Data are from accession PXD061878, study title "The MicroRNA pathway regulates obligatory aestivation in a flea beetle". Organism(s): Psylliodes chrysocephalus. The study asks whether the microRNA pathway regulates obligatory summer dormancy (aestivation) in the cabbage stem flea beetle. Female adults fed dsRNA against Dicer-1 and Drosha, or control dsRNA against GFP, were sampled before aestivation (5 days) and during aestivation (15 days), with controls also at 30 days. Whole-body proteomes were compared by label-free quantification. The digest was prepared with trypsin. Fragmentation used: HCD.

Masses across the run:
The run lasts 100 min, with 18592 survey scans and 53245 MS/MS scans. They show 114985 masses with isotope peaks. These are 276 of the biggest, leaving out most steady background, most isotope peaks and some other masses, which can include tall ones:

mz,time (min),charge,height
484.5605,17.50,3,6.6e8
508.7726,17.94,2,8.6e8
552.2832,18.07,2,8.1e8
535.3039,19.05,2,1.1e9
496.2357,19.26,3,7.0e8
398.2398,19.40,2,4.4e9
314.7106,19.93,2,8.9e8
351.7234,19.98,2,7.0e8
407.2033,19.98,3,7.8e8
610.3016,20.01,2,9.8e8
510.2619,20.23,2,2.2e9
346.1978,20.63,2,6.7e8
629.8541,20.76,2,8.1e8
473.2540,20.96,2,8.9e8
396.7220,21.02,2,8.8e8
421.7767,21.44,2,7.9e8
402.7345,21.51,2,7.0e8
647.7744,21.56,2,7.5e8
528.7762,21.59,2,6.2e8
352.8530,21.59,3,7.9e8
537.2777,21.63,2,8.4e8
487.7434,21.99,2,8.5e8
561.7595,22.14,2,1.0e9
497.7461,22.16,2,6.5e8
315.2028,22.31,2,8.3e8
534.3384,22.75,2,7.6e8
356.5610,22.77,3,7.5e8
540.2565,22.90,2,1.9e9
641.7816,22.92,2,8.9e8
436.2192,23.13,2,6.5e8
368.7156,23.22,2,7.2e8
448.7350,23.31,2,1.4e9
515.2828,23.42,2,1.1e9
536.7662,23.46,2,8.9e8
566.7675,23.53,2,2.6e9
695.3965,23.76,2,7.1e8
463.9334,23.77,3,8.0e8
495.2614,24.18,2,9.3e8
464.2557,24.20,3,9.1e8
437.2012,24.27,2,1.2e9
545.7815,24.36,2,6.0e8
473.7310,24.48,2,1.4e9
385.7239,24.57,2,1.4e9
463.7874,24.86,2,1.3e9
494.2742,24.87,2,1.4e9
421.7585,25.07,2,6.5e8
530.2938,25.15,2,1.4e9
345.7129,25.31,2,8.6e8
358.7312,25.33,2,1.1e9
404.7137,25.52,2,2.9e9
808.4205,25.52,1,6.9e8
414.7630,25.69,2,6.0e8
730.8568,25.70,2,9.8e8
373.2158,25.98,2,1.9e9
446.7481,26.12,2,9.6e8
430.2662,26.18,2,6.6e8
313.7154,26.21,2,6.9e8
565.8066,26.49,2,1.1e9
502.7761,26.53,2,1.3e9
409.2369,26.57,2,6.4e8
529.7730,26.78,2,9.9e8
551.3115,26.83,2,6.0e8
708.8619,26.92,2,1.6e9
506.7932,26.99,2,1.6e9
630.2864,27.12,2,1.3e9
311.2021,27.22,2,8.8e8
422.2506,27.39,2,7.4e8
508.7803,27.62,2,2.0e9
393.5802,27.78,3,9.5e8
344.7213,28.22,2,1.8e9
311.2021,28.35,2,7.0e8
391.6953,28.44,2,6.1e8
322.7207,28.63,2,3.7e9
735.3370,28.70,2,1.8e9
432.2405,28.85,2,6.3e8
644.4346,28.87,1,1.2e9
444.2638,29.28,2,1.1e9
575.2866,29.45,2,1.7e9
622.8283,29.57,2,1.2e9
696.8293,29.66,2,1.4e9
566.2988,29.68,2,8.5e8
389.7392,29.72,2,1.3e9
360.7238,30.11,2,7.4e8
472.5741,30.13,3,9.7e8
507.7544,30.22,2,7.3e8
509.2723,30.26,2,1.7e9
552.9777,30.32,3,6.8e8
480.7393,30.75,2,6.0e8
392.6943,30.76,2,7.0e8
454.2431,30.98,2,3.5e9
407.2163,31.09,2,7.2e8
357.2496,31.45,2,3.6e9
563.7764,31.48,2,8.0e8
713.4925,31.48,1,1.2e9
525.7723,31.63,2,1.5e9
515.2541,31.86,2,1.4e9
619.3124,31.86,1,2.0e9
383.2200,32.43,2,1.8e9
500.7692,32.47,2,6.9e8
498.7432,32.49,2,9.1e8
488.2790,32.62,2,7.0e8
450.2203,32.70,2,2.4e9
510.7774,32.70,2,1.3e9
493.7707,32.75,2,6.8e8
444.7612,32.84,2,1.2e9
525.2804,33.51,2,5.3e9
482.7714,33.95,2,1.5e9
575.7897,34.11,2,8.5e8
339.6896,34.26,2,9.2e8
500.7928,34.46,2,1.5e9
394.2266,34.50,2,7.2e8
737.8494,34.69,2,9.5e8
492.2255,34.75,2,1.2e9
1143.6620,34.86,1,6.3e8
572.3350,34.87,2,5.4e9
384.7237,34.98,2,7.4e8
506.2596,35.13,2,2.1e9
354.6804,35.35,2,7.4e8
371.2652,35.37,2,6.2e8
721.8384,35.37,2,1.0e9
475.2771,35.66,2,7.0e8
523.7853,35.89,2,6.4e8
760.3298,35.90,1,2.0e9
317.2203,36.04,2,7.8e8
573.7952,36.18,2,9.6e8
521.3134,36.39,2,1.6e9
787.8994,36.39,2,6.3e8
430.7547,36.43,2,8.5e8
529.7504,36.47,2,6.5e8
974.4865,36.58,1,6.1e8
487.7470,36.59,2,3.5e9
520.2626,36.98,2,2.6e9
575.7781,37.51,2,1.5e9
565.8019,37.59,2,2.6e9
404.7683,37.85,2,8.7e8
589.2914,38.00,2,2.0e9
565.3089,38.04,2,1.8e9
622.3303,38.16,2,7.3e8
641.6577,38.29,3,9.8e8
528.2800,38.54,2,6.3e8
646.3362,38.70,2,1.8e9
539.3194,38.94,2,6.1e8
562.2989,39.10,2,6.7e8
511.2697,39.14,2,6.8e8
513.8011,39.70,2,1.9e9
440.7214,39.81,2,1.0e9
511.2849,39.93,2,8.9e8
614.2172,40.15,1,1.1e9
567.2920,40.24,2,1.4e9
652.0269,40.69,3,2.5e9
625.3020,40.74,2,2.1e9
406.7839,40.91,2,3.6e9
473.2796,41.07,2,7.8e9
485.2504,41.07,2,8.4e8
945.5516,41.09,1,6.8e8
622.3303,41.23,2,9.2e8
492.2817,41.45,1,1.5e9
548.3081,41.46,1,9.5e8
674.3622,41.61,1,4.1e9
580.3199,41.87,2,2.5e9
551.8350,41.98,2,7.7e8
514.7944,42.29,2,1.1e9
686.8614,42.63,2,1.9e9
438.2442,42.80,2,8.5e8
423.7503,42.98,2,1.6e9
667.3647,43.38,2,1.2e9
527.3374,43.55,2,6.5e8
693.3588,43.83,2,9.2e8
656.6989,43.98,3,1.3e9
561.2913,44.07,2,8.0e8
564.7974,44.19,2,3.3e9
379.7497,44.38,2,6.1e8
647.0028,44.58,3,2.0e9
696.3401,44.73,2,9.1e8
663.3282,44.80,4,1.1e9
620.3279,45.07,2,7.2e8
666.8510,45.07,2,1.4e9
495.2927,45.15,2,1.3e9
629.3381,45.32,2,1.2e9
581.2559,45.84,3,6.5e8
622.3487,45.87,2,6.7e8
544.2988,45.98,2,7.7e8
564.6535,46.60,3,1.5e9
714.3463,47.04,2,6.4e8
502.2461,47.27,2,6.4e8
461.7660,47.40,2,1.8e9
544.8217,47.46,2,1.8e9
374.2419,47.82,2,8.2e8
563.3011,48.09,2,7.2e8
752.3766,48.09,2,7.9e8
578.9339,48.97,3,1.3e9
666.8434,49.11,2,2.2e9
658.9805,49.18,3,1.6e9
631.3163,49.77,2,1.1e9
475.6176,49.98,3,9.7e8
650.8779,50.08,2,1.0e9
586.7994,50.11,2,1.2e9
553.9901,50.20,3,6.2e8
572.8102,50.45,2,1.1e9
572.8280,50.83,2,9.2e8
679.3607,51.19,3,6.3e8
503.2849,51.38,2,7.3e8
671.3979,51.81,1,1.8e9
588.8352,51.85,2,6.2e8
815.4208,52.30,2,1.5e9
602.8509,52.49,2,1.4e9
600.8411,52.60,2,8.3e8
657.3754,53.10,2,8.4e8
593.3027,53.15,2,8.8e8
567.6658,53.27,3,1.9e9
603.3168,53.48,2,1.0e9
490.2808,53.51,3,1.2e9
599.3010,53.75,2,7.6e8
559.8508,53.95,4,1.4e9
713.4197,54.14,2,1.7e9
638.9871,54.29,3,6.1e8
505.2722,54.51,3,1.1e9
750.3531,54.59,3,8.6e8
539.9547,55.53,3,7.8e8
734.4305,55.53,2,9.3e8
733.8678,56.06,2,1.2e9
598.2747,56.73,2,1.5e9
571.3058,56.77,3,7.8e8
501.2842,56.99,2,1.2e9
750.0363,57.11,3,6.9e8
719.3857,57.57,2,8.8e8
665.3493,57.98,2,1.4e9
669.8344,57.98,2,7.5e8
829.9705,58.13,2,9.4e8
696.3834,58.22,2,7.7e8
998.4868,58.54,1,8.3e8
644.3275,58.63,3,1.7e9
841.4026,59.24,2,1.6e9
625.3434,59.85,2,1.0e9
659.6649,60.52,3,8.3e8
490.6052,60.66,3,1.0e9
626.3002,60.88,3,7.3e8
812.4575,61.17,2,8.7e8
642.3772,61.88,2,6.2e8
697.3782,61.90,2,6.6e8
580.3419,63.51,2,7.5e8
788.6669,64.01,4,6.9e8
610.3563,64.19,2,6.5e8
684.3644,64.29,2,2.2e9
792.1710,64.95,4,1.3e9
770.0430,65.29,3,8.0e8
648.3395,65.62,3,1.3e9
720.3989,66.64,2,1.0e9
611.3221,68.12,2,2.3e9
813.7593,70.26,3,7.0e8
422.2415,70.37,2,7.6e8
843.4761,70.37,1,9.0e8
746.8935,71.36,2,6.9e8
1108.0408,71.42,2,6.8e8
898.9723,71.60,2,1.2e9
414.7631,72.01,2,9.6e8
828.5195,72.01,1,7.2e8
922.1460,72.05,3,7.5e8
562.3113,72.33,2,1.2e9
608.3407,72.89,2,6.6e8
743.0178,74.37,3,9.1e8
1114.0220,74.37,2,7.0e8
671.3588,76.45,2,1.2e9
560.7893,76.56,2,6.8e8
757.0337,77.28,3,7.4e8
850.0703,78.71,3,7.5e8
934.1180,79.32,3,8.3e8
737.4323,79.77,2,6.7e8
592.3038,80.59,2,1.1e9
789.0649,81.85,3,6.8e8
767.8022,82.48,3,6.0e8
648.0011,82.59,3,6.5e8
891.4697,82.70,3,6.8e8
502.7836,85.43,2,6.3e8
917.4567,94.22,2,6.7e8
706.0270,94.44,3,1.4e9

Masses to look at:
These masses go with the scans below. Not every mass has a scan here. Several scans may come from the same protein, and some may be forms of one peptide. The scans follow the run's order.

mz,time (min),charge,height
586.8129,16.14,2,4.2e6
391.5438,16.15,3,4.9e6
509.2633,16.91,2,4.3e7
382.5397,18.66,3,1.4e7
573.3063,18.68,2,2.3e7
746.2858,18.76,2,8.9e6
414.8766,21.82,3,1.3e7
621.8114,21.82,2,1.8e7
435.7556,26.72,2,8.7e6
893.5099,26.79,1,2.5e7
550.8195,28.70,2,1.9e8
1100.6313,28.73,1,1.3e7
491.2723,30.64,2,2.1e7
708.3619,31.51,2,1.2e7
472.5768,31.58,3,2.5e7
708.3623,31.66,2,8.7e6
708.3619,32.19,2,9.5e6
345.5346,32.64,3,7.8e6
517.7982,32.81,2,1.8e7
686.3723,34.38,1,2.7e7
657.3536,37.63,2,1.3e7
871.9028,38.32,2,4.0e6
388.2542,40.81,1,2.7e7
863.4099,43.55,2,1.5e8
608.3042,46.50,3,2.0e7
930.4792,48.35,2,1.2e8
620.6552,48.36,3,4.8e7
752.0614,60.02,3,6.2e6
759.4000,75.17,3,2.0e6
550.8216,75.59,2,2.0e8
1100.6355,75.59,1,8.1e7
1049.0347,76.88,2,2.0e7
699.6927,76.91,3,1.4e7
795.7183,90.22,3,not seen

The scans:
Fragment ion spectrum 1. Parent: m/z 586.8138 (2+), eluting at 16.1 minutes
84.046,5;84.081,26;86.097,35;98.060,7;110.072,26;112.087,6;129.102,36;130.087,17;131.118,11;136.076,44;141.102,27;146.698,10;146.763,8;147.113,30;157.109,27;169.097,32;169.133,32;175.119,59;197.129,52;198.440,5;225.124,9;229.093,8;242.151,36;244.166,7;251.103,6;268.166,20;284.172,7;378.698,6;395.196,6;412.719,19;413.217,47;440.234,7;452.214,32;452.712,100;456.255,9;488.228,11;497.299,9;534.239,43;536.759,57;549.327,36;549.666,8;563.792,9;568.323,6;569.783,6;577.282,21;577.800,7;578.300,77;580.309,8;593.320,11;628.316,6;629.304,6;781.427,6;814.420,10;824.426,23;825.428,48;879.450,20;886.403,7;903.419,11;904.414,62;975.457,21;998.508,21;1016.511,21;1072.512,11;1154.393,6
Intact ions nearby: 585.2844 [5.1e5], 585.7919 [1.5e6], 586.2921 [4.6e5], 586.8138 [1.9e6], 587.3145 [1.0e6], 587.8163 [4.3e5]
Putative peptide: RHVAEYIER - probable
Peak assignments: {"parent-NH3++": 578.300, "y1": 175.119, "Y immonium": 136.076, "L/I immonium": 86.097, "y1-H2O": 157.109, "H immonium": 110.072, "y8": 1016.511, "b8": 998.508, "y7": 879.450, "b5": 593.320, "y4": 580.309, "y7++": 440.234, "parent-H2O++": 577.800, "R-NH3 immonium": 112.087, "b6++": 378.698, "E-H2O immonium": 84.046}

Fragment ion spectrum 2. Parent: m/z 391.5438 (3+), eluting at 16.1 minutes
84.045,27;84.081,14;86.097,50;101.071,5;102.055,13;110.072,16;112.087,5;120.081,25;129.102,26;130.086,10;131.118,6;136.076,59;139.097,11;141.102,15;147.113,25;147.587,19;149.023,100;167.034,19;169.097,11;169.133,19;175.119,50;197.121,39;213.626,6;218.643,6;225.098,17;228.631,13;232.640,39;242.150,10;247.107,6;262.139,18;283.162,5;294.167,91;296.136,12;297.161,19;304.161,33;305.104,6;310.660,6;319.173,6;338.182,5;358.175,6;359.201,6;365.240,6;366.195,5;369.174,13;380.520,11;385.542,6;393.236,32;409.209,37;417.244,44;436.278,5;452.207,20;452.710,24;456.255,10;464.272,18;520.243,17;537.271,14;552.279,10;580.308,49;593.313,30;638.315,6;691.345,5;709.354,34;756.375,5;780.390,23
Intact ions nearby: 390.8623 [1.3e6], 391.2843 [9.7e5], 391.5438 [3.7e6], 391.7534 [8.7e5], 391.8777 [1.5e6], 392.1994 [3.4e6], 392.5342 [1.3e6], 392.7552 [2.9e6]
Same neutral mass as scan 1, at another charge and at about the same time. The peaks in common include that scan's b5, y1 and y4.
Putative peptide: RHVAEYIER - confident
Peak assignments: {"b2": 294.167, "Y immonium": 136.076, "y1": 175.119, "L/I immonium": 86.097, "y4": 580.308, "y3": 417.244, "b3++": 197.121, "b4++": 232.640, "y5": 709.354, "y2": 304.161, "b3": 393.236, "b5": 593.313, "E-H2O immonium": 84.045, "y6": 780.390, "b5++": 297.161, "b2++": 147.587, "b4": 464.272, "H immonium": 110.072, "E immonium": 102.055, "a3": 365.240, "parent-H2O+++": 385.542, "y5-H2O": 691.345, "a4": 436.278, "R-NH3 immonium": 112.087, "b6": 756.375}

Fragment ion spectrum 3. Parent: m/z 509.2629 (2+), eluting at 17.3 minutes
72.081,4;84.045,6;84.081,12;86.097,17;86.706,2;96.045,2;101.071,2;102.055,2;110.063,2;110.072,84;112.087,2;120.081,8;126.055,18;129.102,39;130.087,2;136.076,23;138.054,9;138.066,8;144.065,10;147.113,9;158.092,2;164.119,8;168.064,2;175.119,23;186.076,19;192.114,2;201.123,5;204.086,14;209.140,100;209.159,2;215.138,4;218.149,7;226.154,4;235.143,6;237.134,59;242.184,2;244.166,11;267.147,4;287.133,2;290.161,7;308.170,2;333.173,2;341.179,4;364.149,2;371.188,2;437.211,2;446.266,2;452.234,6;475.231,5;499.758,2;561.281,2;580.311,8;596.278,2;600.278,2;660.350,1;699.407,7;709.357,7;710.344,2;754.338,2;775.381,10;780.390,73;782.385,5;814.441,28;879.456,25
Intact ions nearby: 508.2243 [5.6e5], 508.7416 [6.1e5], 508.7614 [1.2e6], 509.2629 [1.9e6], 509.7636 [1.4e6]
Putative peptide: HVAEYIER picked at isotope +1 - confident
Peak assignments: {"a2": 209.140, "H immonium": 110.072, "y6": 780.390, "b2": 237.134, "y7": 879.456, "Y immonium": 136.076, "y1": 175.119, "L/I immonium": 86.097, "y4": 580.311, "b3-H2O": 290.161, "y5": 709.357, "E-H2O immonium": 84.045, "V immonium": 72.081, "E immonium": 102.055, "b3": 308.170, "y1-NH3": 158.092, "b4": 437.211, "int AEY": 364.149, "parent-H2O++": 499.758, "y2-NH3": 287.133, "b5": 600.278, "R-NH3 immonium": 112.087}

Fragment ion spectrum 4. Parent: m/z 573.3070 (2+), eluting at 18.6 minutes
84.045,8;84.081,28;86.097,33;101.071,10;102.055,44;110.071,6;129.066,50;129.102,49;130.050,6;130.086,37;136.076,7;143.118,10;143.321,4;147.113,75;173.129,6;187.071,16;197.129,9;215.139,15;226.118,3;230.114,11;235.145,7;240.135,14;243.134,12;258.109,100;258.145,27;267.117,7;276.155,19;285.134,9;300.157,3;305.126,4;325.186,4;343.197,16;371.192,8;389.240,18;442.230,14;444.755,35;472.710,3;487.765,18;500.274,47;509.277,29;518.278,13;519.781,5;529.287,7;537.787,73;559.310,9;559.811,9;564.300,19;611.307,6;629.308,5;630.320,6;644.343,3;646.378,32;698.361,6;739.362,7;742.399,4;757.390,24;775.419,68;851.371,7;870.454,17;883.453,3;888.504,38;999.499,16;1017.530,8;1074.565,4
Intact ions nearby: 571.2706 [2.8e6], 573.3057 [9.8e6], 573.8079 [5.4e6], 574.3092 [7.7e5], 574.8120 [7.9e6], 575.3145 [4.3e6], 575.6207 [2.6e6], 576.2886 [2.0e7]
Putative peptide: AGEIEKELEK - confident
Peak assignments: {"b3": 258.109, "y1": 147.113, "y9++": 537.787, "y6": 775.419, "b2": 129.066, "y1-H2O": 129.102, "y4-H2O": 500.274, "E immonium": 102.055, "y7": 888.504, "y1-NH3": 130.086, "y7++": 444.755, "L/I immonium": 86.097, "y5": 646.378, "y8++": 509.277, "K-NH3 immonium": 84.081, "y2-H2O": 258.145, "parent-H2O++": 564.300, "y2": 276.155, "y3": 389.240, "b8": 870.454, "int GE": 187.071, "b9": 999.499, "a4": 343.197, "int EI-CO": 215.139, "y4": 518.278, "int EI": 243.134, "a3": 230.114, "a2": 101.071, "E-H2O immonium": 84.045, "b4": 371.192, "b7-H2O": 739.362, "b6-NH3": 611.307, "y9": 1074.565, "int GEI": 300.157}

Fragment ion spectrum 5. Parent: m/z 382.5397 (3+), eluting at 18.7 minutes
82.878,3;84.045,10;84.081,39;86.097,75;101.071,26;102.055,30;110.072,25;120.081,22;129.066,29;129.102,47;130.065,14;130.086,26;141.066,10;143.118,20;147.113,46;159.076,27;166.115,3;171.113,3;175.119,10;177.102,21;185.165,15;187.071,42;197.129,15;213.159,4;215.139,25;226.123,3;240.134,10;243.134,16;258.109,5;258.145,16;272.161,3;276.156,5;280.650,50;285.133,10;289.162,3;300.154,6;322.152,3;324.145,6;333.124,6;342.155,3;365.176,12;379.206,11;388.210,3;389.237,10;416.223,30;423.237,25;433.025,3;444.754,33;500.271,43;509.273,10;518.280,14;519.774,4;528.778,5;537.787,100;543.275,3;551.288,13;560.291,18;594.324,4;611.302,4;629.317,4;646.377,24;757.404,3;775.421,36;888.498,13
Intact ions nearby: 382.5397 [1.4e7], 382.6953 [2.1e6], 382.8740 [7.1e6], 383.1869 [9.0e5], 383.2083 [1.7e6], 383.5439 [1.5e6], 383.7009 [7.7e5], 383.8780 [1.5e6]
The same neutral mass as scan 4, in a different charge state and at about the same time. Shared peaks include that scan's y3, y4, y5, y6, y7, y7++, y8++ and y9++.
Putative peptide: AGEIEKELEK - confident
Peak assignments: {"y9++": 537.787, "L/I immonium": 86.097, "y1-H2O": 129.102, "y1": 147.113, "y4-H2O": 500.271, "int GE": 187.071, "K-NH3 immonium": 84.081, "y6": 775.421, "y7++": 444.754, "E immonium": 102.055, "b2": 129.066, "int GE-CO": 159.076, "y1-NH3": 130.086, "a2": 101.071, "int EI-CO": 215.139, "y5": 646.377, "int EI": 243.134, "y2-H2O": 258.145, "y4": 518.280, "y7": 888.498, "y6-H2O++": 379.206, "y8++": 509.273, "E-H2O immonium": 84.045, "y3": 389.237, "int GEI": 300.154, "b3": 258.109, "y9-H2O++": 528.778, "y2": 276.156, "b6-NH3": 611.302, "y6++": 388.210, "y6-H2O": 757.404}

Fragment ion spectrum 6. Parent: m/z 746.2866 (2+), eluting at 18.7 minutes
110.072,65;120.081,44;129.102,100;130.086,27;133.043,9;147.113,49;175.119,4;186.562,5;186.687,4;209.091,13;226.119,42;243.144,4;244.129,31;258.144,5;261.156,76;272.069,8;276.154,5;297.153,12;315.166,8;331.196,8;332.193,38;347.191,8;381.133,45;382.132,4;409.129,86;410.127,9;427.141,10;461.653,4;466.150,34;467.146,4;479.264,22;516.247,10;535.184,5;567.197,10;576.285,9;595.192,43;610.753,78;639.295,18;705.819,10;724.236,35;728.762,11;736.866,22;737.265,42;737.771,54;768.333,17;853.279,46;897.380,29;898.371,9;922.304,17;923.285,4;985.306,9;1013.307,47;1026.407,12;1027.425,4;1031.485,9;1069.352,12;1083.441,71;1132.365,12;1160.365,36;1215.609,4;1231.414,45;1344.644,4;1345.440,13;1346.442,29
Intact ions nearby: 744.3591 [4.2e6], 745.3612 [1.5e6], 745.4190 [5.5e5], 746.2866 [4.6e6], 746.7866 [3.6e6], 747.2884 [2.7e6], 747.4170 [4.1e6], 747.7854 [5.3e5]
Putative peptide: C[Carbamidomethyl]Q[Ammonia-loss]HGEEEC[Carbamidomethyl]FANK - probable
Peak assignments: {"y1-H2O": 129.102, "b3": 409.129, "y10++": 610.753, "y2": 261.156, "y9": 1083.441, "H immonium": 110.072, "parent-NH3++": 737.771, "y1": 147.113, "b8": 1013.307, "b7": 853.279, "b10": 1231.414, "a3": 381.133, "F immonium": 120.081, "b5": 595.192, "y3": 332.193, "b6": 724.236, "b4": 466.150, "y2-NH3": 244.129, "y7": 897.380, "y1-NH3": 130.086, "y4": 479.264, "y5": 639.295, "y6": 768.333, "b7++": 427.141, "a5": 567.197, "a1": 133.043, "b2": 272.069, "y3-NH3": 315.166, "y2-H2O": 243.144}

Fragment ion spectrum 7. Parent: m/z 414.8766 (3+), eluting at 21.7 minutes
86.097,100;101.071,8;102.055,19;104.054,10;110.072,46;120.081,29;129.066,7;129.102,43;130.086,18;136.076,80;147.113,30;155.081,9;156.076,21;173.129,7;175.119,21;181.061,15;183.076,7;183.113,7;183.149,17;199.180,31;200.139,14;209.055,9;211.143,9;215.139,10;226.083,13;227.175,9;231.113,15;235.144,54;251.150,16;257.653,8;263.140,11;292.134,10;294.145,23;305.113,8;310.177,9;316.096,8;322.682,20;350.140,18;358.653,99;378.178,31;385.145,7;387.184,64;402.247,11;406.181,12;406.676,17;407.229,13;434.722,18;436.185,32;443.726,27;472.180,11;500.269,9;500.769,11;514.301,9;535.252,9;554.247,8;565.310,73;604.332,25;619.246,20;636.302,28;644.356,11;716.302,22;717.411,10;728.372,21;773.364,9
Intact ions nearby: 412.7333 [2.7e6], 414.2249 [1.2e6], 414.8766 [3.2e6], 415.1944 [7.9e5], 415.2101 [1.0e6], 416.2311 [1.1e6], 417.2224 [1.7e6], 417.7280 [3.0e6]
Putative peptide: ENLLHTVC[Carbamidomethyl]EK - confident
Peak assignments: {"L/I immonium": 86.097, "y6++": 387.184, "H immonium": 110.072, "y1-H2O": 129.102, "y3": 436.185, "y6-H2O++": 378.178, "y1": 147.113, "y5": 636.302, "y7++": 443.726, "a1": 102.055, "y1-NH3": 130.086, "y7-H2O++": 434.722, "b2-H2O": 226.083, "y8++ 13C": 500.769, "y6": 773.364, "y8++": 500.269, "y4": 535.252}

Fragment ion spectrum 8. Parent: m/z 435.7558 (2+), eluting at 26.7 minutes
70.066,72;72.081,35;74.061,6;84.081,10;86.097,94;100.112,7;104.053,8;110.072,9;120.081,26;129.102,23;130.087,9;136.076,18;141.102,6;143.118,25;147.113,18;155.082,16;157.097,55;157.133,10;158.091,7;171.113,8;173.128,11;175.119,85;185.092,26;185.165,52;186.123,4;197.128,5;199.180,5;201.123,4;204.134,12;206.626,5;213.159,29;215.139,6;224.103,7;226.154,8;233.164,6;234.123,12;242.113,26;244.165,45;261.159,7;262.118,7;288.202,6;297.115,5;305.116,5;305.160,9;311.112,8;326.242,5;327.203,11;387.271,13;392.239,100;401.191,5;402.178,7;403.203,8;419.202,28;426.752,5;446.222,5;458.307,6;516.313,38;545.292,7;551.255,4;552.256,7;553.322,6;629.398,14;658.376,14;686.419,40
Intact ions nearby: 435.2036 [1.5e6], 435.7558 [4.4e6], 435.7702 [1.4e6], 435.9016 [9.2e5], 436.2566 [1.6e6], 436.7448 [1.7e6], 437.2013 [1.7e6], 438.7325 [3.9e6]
Putative peptide: SPGIEVIR - confident
Peak assignments: {"y7++": 392.239, "L/I immonium": 86.097, "y1": 175.119, "P immonium": 70.066, "a2": 157.097, "int VI-CO": 185.165, "y6": 686.419, "y4": 516.313, "V immonium": 72.081, "int VI": 213.159, "b2": 185.092, "b3": 242.113, "int GI-CO": 143.118, "int PG": 155.082, "y5": 629.398, "y3": 387.271, "int GI": 171.113, "b3-H2O": 224.103, "y1-NH3": 158.091, "y2": 288.202, "parent-H2O++": 426.752}

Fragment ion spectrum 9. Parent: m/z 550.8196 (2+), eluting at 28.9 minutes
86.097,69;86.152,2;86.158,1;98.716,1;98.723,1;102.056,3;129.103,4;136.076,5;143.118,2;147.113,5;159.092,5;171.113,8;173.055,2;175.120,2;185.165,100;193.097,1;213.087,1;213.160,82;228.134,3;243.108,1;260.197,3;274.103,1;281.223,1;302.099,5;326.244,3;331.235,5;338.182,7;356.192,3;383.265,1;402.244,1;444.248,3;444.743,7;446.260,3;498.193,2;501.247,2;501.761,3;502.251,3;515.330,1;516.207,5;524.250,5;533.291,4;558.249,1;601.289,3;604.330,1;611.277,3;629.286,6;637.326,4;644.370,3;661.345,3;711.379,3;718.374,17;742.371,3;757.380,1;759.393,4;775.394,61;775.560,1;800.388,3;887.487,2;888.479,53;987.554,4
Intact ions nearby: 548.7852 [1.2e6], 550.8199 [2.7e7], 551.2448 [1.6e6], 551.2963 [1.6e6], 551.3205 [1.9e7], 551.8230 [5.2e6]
Putative peptide: IVIGGGASDAIK - confident
Peak assignments: {"a2": 185.165, "b2": 213.160, "L/I immonium": 86.097, "y9": 775.394, "y10": 888.479, "y8": 718.374, "int IG": 171.113, "y10++": 444.743, "y1": 147.113, "y3": 331.235, "y1-H2O": 129.103, "y11": 987.554, "y5": 533.291, "y7": 661.345, "y4": 446.260, "b3": 326.244, "int IGG": 228.134, "y2": 260.197, "int IG-CO": 143.118, "int GGGA": 243.108, "y6": 604.330, "int ASD": 274.103, "y9-H2O": 757.380, "b4": 383.265}

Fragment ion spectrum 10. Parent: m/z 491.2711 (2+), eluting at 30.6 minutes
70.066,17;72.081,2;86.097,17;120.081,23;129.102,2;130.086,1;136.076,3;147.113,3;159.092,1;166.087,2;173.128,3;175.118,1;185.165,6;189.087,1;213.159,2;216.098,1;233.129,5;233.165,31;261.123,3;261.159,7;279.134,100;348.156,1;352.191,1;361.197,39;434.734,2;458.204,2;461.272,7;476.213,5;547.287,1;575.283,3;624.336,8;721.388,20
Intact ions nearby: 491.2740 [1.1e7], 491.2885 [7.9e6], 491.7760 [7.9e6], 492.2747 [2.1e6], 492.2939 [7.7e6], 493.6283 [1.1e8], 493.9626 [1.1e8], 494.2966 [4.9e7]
Putative peptide: LFPYSQVK - probable
Peak assignments: {"y6++": 361.197, "a2": 233.165, "F immonium": 120.081, "y6": 721.388, "L/I immonium": 86.097, "P immonium": 70.066, "y5": 624.336, "y4": 461.272, "b2": 261.159, "int PYSQ": 476.213, "int PY-CO": 233.129, "Y immonium": 136.076, "int PY": 261.123, "y1": 147.113, "int PYSQV": 575.283, "y1-H2O": 129.102, "V immonium": 72.081, "y7++": 434.734, "int SQ": 216.098, "int PYS": 348.156, "y1-NH3": 130.086, "y6-H2O++": 352.191}

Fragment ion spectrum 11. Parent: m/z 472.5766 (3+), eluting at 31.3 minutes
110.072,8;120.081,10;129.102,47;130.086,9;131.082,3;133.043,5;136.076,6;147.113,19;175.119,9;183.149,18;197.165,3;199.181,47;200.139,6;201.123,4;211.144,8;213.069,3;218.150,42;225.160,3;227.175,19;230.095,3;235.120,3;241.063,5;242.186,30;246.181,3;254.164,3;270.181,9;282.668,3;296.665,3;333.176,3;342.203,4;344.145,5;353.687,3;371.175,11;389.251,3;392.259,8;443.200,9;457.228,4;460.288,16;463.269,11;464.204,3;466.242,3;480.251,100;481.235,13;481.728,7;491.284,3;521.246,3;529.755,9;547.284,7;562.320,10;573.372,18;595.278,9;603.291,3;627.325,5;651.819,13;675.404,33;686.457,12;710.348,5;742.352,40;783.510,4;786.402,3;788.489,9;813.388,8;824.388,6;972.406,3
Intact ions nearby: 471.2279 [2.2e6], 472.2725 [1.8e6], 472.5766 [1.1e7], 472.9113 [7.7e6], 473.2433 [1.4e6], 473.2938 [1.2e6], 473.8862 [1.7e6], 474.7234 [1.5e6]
Putative peptide: LLDDPRFPEDAK - confident
Peak assignments: {"y8++": 480.251, "a2": 199.181, "y1-H2O": 129.102, "y2": 218.150, "int PRFPED": 742.352, "y1": 147.113, "b2": 227.175, "y11++": 651.819, "F immonium": 120.081, "y10++": 595.278, "y1-NH3": 130.086, "y2-H2O": 200.139, "int LDD": 344.145, "int PRFPE": 627.325, "b4": 457.228, "y2-NH3": 201.123, "b3": 342.203, "y3": 333.176}

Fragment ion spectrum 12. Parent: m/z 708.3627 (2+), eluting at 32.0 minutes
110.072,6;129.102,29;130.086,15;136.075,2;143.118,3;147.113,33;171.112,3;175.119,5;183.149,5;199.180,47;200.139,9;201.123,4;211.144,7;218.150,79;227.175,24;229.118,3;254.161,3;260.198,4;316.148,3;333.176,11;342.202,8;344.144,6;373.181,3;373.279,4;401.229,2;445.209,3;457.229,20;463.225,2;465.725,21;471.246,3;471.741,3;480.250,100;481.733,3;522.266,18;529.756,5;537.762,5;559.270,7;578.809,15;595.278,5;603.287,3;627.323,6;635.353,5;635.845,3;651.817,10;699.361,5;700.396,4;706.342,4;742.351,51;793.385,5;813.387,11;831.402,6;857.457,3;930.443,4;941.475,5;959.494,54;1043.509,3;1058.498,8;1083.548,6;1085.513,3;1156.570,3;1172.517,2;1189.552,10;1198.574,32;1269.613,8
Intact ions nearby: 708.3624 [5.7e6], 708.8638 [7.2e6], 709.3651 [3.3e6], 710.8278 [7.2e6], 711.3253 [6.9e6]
The same neutral mass as scan 11, in a different charge state. Shared peaks include scan 11's b3, b4, y1, y2, y3, y8++, y10++ and y11++.
Putative peptide: LLDDPRFPEDAK - confident
Peak assignments: {"y8++": 480.250, "y2": 218.150, "y8": 959.494, "int PRFPED": 742.351, "a2": 199.180, "y1": 147.113, "b10": 1198.574, "y1-H2O": 129.102, "b2": 227.175, "b4": 457.229, "y1-NH3": 130.086, "y3": 333.176, "y11++": 651.817, "y10": 1189.552, "y2-H2O": 200.139, "b11": 1269.613, "b3": 342.202, "y5": 559.270, "int LDD": 344.144, "int PRFPE": 627.323, "b9": 1083.548, "parent-H2O++": 699.361, "y9++": 537.762, "y8-H2O": 941.475, "y10++": 595.278, "y2-NH3": 201.123, "y6": 706.342, "b7": 857.457, "y8-H2O++": 471.246, "int LD": 229.118, "int PR": 254.161, "y3-NH3": 316.148, "y8-NH3++": 471.741, "int PRF": 401.229, "y10-NH3": 1172.517}

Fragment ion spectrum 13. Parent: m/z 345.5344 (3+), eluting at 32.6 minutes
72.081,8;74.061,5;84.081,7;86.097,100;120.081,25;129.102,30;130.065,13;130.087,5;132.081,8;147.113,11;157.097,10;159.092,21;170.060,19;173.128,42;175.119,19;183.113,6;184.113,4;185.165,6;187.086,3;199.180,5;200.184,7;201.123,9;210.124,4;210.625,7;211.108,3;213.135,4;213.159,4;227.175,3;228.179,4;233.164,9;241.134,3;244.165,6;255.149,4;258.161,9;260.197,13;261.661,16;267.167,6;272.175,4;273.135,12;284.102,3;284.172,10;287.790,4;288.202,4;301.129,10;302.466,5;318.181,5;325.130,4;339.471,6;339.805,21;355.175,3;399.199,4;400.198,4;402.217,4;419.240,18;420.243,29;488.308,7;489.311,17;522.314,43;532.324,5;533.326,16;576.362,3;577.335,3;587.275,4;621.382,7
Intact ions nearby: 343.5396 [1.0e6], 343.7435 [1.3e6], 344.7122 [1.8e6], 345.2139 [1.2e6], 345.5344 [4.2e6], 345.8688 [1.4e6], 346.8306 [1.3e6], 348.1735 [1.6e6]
Putative peptide: LNWVPHIR - confident
Peak assignments: {"L/I immonium": 86.097, "y4": 522.314, "W immonium": 159.092, "y1": 175.119, "y4++": 261.661, "V immonium": 72.081, "y5": 621.382, "y2": 288.202, "int NWV": 400.198, "y3++": 213.135, "b2-H2O": 210.124, "b2-NH3": 211.108}

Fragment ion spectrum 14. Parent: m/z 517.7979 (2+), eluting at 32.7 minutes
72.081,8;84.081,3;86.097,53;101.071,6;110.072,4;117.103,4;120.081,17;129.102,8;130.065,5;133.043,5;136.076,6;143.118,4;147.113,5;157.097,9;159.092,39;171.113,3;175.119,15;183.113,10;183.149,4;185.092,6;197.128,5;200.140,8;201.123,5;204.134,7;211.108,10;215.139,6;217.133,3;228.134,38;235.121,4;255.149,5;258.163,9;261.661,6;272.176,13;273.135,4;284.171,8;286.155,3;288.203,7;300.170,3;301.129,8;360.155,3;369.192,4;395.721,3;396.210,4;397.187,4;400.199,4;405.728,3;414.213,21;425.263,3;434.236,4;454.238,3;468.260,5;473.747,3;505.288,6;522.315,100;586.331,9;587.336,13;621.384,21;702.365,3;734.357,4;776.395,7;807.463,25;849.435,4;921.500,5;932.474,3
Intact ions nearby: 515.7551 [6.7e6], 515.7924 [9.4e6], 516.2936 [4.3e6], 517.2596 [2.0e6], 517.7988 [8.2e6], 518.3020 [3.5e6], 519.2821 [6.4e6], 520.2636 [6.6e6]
Same neutral mass as scan 13, at another charge and at about the same time. Recurring here: scan 13's y1, y2, y4, y4++ and y5.
Putative peptide: LNWVPHIR - confident
Peak assignments: {"y4": 522.315, "L/I immonium": 86.097, "W immonium": 159.092, "b2": 228.134, "y6": 807.463, "b3": 414.213, "y5": 621.384, "y1": 175.119, "b2-NH3": 211.108, "V immonium": 72.081, "int NW": 301.129, "a2": 200.140, "y2": 288.203, "y4++": 261.661, "y4-NH3": 505.288, "int VP": 197.128, "y7": 921.500, "H immonium": 110.072, "int NW-CO": 273.135, "int PH": 235.121, "b3-NH3": 397.187, "int NWV": 400.199, "y3": 425.263, "int WV": 286.155, "y6-NH3++": 395.721}

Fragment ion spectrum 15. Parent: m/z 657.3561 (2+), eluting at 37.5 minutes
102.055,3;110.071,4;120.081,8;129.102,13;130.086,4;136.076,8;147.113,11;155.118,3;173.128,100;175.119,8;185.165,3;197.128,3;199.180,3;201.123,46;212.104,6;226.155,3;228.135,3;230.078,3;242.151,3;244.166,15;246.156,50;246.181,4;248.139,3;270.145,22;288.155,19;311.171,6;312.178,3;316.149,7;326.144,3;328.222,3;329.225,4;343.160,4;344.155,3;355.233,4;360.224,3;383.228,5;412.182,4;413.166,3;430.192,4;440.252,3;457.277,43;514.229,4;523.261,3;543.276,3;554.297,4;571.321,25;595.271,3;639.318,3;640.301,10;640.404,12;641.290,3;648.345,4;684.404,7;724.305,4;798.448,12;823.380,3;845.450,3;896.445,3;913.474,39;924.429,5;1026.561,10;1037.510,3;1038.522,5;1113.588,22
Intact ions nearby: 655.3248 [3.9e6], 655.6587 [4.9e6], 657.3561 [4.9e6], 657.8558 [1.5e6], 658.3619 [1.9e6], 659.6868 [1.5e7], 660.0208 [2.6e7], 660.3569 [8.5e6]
Putative peptide: SLSIDNINPNVK - confident
Peak assignments: {"a2": 173.128, "b2": 201.123, "y4": 457.277, "y8": 913.474, "y5": 571.321, "b3-H2O": 270.145, "y10": 1113.588, "b3": 288.155, "y1-H2O": 129.102, "y7": 798.448, "y1": 147.113, "y9": 1026.561, "y6": 684.404, "int SID": 316.149, "int NP": 212.104, "int PNV": 311.171, "b4-H2O": 383.228, "y5-NH3": 554.297, "y1-NH3": 130.086, "int IDN": 343.160, "int SIDN": 430.192, "y2": 246.181, "int DN": 230.078, "int NI": 228.135, "y4-NH3": 440.252, "int NPN": 326.144, "y3": 360.224, "y8-NH3": 896.445}

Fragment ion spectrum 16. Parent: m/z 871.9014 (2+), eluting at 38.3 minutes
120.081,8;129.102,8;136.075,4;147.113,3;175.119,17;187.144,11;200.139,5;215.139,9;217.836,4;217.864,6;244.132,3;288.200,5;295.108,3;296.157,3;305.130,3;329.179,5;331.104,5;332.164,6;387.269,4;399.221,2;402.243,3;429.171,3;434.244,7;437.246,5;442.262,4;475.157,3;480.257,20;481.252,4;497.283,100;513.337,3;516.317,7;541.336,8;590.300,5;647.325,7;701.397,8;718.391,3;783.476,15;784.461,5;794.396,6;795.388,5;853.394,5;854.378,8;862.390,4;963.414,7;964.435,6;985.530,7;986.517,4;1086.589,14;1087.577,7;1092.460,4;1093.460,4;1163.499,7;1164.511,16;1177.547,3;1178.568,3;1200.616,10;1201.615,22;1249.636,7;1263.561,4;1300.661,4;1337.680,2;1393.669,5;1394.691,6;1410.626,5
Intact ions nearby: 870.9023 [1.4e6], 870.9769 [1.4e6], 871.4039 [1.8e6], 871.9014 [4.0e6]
Putative peptide: GGSM[Oxidation]GSYTDSPGIEVIR picked at isotope +1 - probable
Peak assignments: {"y1": 175.119, "y7": 783.476, "y10": 1086.589, "y9": 985.530, "y11": 1249.636, "y4": 516.317, "y13": 1393.669, "b4-H2O": 331.104, "y2": 288.200, "Y immonium": 136.075, "y3": 387.269, "parent-H2O++": 862.390, "b6-CH4SO": 429.171, "b6-H2O": 475.157}

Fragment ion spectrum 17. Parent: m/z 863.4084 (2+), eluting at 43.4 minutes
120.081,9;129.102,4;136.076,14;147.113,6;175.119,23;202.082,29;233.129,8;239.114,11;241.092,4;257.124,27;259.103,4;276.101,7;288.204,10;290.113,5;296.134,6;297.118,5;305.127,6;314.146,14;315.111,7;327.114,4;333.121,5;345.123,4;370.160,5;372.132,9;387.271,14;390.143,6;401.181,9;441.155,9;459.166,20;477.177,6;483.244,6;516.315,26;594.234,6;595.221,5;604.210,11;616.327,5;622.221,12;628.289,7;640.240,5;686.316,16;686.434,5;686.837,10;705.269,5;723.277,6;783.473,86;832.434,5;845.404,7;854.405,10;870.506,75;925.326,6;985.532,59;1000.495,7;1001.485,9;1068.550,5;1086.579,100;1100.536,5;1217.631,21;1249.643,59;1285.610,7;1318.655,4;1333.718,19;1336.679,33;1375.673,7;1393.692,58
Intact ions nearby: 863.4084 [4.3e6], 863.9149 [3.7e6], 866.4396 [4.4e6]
Relative to scan 8, the neutral mass is about 855.31 Da heavier. Recurring here: scan 8's y1, y2, y3 and y4.
Putative peptide: GGSMGSYTDSPGIEVIR - confident
Peak assignments: {"y10": 1086.579, "y7": 783.473, "y8": 870.506, "y9": 985.532, "y11": 1249.643, "y13": 1393.692, "y12": 1336.679, "b3": 202.082, "y4": 516.315, "y1": 175.119, "b6-H2O": 459.166, "Y immonium": 136.076, "y3": 387.271, "y2": 288.204, "parent-H2O++": 854.405, "b5-H2O": 372.132, "int GSM": 276.101, "b4-H2O": 315.111, "b6": 477.177, "b5": 390.143, "b8-H2O": 723.277, "a4": 305.127, "b4": 333.121, "b7": 640.240, "y12-H2O": 1318.655}

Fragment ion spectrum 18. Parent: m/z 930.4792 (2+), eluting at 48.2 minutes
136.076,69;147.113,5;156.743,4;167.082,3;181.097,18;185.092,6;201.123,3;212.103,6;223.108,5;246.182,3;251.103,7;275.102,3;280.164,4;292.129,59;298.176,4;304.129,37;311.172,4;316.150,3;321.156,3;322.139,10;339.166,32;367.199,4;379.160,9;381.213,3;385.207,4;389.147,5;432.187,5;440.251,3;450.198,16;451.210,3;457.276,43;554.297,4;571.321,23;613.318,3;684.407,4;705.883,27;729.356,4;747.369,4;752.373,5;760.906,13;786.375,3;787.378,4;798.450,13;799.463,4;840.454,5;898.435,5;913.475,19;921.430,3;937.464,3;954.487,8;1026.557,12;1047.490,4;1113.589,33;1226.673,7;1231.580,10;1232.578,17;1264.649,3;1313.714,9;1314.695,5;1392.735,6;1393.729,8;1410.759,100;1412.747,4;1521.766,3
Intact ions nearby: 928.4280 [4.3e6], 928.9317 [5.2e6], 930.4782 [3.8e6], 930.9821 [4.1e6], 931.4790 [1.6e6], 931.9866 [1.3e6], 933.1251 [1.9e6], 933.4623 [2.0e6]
Compared with scan 15, the neutral mass is about 546.25 Da heavier. Recurring here: scan 15's y2, y4, y5, y6, y7, y8, y9 and y10. Shifted by that mass: that scan's b2 to 747.369 (b7 here).
Putative peptide: ASYQPSLSIDNINPNVK - confident
Peak assignments: {"y13": 1410.759, "Y immonium": 136.076, "int YQ": 292.129, "y4": 457.276, "b3-H2O": 304.129, "y10": 1113.589, "y13++": 705.883, "y5": 571.321, "y8": 913.475, "b4": 450.198, "y7": 798.450, "y14-H2O++": 760.906, "y9": 1026.557, "b3": 322.139, "int SYQ": 379.160, "y12": 1313.714, "y13-NH3": 1393.729, "y11": 1226.673, "int SY": 251.103, "int PS": 185.092, "int NP": 212.103, "y1": 147.113, "int SY-CO": 223.108, "b4-H2O": 432.187, "y6": 684.407, "int PSL": 298.176, "b7-H2O": 729.356, "int PSL-H2O": 280.164, "b7": 747.369, "y5-NH3": 554.297, "int PNV": 311.172, "int PSLS": 385.207, "int PSLSID": 613.318, "int SID": 316.150, "y2": 246.182, "int PS-H2O": 167.082, "y4-NH3": 440.251, "int SL": 201.123}

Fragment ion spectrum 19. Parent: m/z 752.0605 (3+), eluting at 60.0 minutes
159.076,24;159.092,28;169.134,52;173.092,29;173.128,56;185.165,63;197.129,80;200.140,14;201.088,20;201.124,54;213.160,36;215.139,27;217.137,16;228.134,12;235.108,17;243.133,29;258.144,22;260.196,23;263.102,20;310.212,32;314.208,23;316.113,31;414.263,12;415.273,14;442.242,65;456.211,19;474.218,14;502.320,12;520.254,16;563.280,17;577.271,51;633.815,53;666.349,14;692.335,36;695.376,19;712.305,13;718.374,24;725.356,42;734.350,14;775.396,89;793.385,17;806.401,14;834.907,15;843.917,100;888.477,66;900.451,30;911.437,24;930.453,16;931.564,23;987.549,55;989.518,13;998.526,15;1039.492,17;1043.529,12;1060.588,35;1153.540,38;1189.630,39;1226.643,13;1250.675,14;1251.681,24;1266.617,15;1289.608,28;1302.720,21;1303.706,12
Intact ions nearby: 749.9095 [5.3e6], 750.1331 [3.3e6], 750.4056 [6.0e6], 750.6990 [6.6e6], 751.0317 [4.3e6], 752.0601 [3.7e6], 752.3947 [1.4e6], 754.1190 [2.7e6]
Putative peptide: RDGIPADWQNIVIGGGASDAIK picked at isotope +1 - probable
Peak assignments: {"y9": 775.396, "y10": 888.477, "b4": 442.242, "y11": 987.549, "b11++": 633.815, "b10++": 577.271, "b7": 725.356, "b10": 1153.540, "W immonium": 159.092, "b8": 911.437, "y8": 718.374, "y2": 260.196, "y3-NH3": 314.208, "y5-H2O++": 258.144, "b9": 1039.492, "b9++": 520.254, "b11": 1266.617, "int PADWQN": 712.305, "int IGG": 228.134}

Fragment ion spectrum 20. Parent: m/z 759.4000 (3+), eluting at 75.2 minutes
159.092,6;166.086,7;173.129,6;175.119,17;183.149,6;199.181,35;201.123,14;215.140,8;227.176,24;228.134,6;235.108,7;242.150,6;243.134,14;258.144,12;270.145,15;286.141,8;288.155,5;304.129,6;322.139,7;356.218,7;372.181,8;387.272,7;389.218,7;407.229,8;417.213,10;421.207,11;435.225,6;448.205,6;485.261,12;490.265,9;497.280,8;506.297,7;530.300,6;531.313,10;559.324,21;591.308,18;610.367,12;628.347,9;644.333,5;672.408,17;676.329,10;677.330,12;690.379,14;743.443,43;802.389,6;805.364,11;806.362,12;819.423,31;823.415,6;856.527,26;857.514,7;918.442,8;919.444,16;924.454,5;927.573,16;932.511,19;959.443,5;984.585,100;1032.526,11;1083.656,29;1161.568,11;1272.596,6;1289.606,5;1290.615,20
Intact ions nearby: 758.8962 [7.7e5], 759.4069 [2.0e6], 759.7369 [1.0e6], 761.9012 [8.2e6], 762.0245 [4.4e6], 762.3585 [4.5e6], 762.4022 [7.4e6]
Putative peptide: ILGTMETLQENLIEVTSGQAK picked at isotope +1 - probable
Peak assignments: {"a2": 199.181, "y8": 819.423, "b2": 227.176, "y9": 932.511, "y6": 591.308, "int VTS-H2O": 270.145, "y7": 690.379, "y2-NH3": 201.123, "y5": 490.265, "int LIE": 356.218, "y8-NH3": 802.389, "int VTS": 288.155}

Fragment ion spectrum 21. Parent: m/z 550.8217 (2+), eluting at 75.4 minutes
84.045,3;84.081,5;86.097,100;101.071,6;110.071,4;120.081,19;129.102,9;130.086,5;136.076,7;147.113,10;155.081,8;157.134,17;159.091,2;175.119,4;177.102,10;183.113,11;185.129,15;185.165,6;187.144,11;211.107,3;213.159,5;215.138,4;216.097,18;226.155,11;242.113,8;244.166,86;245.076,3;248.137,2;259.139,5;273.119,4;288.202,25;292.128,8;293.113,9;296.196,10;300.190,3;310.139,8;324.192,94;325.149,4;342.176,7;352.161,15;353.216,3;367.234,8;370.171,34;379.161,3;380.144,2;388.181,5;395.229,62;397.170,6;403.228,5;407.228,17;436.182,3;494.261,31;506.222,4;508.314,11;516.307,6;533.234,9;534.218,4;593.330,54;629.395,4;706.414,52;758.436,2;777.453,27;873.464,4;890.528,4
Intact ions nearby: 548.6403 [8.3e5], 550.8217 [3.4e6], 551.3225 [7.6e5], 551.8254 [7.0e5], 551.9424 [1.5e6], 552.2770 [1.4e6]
Putative peptide: [Gln->pyro-Glu]-QVLALVSYPK - confident
Peak assignments: {"L/I immonium": 86.097, "b3": 324.192, "y2": 244.166, "b4": 395.229, "y5": 593.330, "y6": 706.414, "y4": 494.261, "y7": 777.453, "y3": 407.228, "int LA-CO": 157.134, "int LA": 185.129, "y2-H2O": 226.155, "a2": 183.113, "b5": 508.314, "y1": 147.113, "a3": 296.196, "y1-H2O": 129.102, "a4": 367.234, "Y immonium": 136.076, "int VL-CO": 185.165, "Q immonium": 101.071, "K-NH3 immonium": 84.081, "y1-NH3": 130.086, "int VL": 213.159, "y8": 890.528, "b2": 211.107, "a1": 84.045, "int LVS": 300.190}

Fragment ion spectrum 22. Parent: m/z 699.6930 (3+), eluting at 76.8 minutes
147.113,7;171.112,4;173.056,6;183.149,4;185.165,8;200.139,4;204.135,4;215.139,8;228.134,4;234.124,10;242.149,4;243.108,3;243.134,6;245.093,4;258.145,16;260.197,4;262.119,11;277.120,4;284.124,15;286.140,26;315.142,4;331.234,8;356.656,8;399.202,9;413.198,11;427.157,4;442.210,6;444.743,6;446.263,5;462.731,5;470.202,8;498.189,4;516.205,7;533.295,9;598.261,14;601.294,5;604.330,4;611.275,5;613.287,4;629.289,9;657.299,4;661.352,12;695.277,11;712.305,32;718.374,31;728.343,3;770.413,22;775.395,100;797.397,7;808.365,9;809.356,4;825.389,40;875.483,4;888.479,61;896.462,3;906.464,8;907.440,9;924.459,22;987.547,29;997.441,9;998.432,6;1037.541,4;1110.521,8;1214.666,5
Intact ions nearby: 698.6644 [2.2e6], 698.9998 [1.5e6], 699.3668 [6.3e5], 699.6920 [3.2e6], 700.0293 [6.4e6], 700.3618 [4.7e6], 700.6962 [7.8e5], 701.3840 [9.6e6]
Compared with scan 9, the neutral mass is about 996.43 Da heavier. Shared peaks include that scan's y5, y6, y7, y8, y9, y10, y10++ and y11.
Putative peptide: DGIPADWQNIVIGGGASDAIK - confident
Peak assignments: {"y9": 775.395, "y10": 888.479, "int PADWQN": 712.305, "y8": 718.374, "y11": 987.547, "b3": 286.140, "a3": 258.145, "int PAD": 284.124, "int PADWQ": 598.261, "y7": 661.352, "y5": 533.295, "b9": 997.441, "b10": 1110.521, "int PADW": 470.202, "y18++": 906.464, "y3": 331.234, "y1": 147.113, "y10++": 444.743, "b2": 173.056, "y13": 1214.666, "y4": 446.263, "y6": 604.330, "int GI": 171.112, "y2": 260.197, "int NI": 228.134, "int NI-CO": 200.139, "int QN": 243.108}

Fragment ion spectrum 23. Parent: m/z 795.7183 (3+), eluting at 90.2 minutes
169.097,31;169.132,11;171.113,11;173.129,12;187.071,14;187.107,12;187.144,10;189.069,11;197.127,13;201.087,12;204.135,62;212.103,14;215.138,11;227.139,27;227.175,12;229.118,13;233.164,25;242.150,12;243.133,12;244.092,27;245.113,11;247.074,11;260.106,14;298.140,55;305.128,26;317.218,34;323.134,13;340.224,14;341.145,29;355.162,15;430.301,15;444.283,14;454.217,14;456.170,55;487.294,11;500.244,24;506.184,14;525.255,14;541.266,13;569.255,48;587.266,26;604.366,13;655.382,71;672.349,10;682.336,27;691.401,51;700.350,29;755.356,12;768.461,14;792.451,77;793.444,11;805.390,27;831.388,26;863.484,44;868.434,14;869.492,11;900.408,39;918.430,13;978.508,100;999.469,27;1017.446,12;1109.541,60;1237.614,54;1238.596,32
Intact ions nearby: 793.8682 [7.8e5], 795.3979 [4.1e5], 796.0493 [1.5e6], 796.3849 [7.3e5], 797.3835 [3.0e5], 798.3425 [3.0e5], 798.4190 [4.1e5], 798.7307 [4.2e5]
Putative peptide: ETQDLLMSVMGAMDATSSSLLGK - confident
Peak assignments: {"y10": 978.508, "y8": 792.451, "y2": 204.135, "y11": 1109.541, "b4-H2O": 456.170, "y13": 1237.614, "y7": 691.401, "b5-H2O": 569.255, "y9": 863.484, "b8-H2O": 900.408, "y3": 317.218, "b6": 700.350, "b3-H2O": 341.145, "b9-H2O": 999.469, "b6-H2O": 682.336, "int QD": 244.092, "b5": 587.266, "b7": 831.388, "y4": 430.301, "int DA": 187.071, "int MGA": 260.106, "int DL": 229.118, "y6": 604.366, "b8": 918.430, "y2-NH3": 187.107, "int LL": 227.175, "int MD": 247.074, "int MG": 189.069, "int LG": 171.113}

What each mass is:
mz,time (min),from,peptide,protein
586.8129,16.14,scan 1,RHVAEYIER,alanine transaminase (A0A9P0GGT7)
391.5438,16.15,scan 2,RHVAEYIER,alanine transaminase (A0A9P0GGT7)
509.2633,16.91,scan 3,HVAEYIER picked at isotope +1,alanine transaminase (A0A9P0GGT7)
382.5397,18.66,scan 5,AGEIEKELEK,alanine transaminase (A0A9P0GGT7)
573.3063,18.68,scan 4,AGEIEKELEK,alanine transaminase (A0A9P0GGT7)
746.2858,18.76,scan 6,C[Carbamidomethyl]Q[Ammonia-loss]HGEEEC[Carbamidomethyl]FANK,Gamma-interferon-inducible lysosomal thiol reductase (A0A9P0GB27)
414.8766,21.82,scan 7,ENLLHTVC[Carbamidomethyl]EK,Gamma-interferon-inducible lysosomal thiol reductase (A0A9P0GB27)
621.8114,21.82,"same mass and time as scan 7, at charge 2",ENLLHTVC[Carbamidomethyl]EK,Gamma-interferon-inducible lysosomal thiol reductase (A0A9P0GB27)
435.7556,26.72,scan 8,SPGIEVIR,alanine transaminase (A0A9P0GGT7)
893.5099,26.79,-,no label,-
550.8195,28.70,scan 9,IVIGGGASDAIK,alanine transaminase (A0A9P0GGT7)
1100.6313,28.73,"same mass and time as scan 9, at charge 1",IVIGGGASDAIK,alanine transaminase (A0A9P0GGT7)
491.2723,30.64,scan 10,LFPYSQVK,Gamma-interferon-inducible lysosomal thiol reductase (A0A9P0GB27)
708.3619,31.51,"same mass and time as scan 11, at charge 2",LLDDPRFPEDAK,alanine transaminase (A0A9P0GGT7)
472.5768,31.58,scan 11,LLDDPRFPEDAK,alanine transaminase (A0A9P0GGT7)
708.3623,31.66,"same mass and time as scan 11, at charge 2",LLDDPRFPEDAK,alanine transaminase (A0A9P0GGT7)
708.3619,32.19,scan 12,LLDDPRFPEDAK,alanine transaminase (A0A9P0GGT7)
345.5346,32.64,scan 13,LNWVPHIR,Gamma-interferon-inducible lysosomal thiol reductase (A0A9P0GB27)
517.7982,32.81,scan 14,LNWVPHIR,Gamma-interferon-inducible lysosomal thiol reductase (A0A9P0GB27)
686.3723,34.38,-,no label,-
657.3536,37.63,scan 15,SLSIDNINPNVK,alanine transaminase (A0A9P0GGT7)
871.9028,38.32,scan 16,GGSM[Oxidation]GSYTDSPGIEVIR picked at isotope +1,alanine transaminase (A0A9P0GGT7)
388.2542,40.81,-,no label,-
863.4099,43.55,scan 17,GGSMGSYTDSPGIEVIR,alanine transaminase (A0A9P0GGT7)
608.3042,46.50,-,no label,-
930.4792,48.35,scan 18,ASYQPSLSIDNINPNVK,alanine transaminase (A0A9P0GGT7)
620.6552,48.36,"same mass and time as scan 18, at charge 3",ASYQPSLSIDNINPNVK,alanine transaminase (A0A9P0GGT7)
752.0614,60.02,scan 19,RDGIPADWQNIVIGGGASDAIK picked at isotope +1,alanine transaminase (A0A9P0GGT7)
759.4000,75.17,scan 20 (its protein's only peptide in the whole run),ILGTMETLQENLIEVTSGQAK picked at isotope +1,Protein stoned-B (A0A9P0CV24) (rests on one peptide)
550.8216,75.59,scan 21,[Gln->pyro-Glu]-QVLALVSYPK,alanine transaminase (A0A9P0GGT7)
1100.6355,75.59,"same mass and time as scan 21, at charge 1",[Gln->pyro-Glu]-QVLALVSYPK,alanine transaminase (A0A9P0GGT7)
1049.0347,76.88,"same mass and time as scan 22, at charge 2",DGIPADWQNIVIGGGASDAIK,alanine transaminase (A0A9P0GGT7)
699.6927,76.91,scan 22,DGIPADWQNIVIGGGASDAIK,alanine transaminase (A0A9P0GGT7)
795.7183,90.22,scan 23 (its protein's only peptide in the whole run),ETQDLLMSVMGAMDATSSSLLGK,Protein stoned-B (A0A9P0CV24) (rests on one peptide)

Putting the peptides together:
- Scans 1, 2, 3, 4, 5, 8, 9, 11, 12, 15, 16, 17, 18, 19, 21 and 22: 12 peptides of alanine transaminase (PSYICH_LOCUS15622, A0A9P0GGT7). These scans cover residues 46-62, 76-85, 115-136 and 148-195 of its 525 residues.
- Scans 6, 7, 10, 13 and 14: 4 peptides of Gamma-interferon-inducible lysosomal thiol reductase (PSYICH_LOCUS9302, A0A9P0GB27). These scans cover residues 57-64, 74-85, 160-167 and 182-191 of its 215 residues.
- Scans 20 and 23: 2 peptides of Protein stoned-B (PSYICH_LOCUS9010, A0A9P0CV24). These scans cover residues 179-201 and 1167-1187 of its 1326 residues.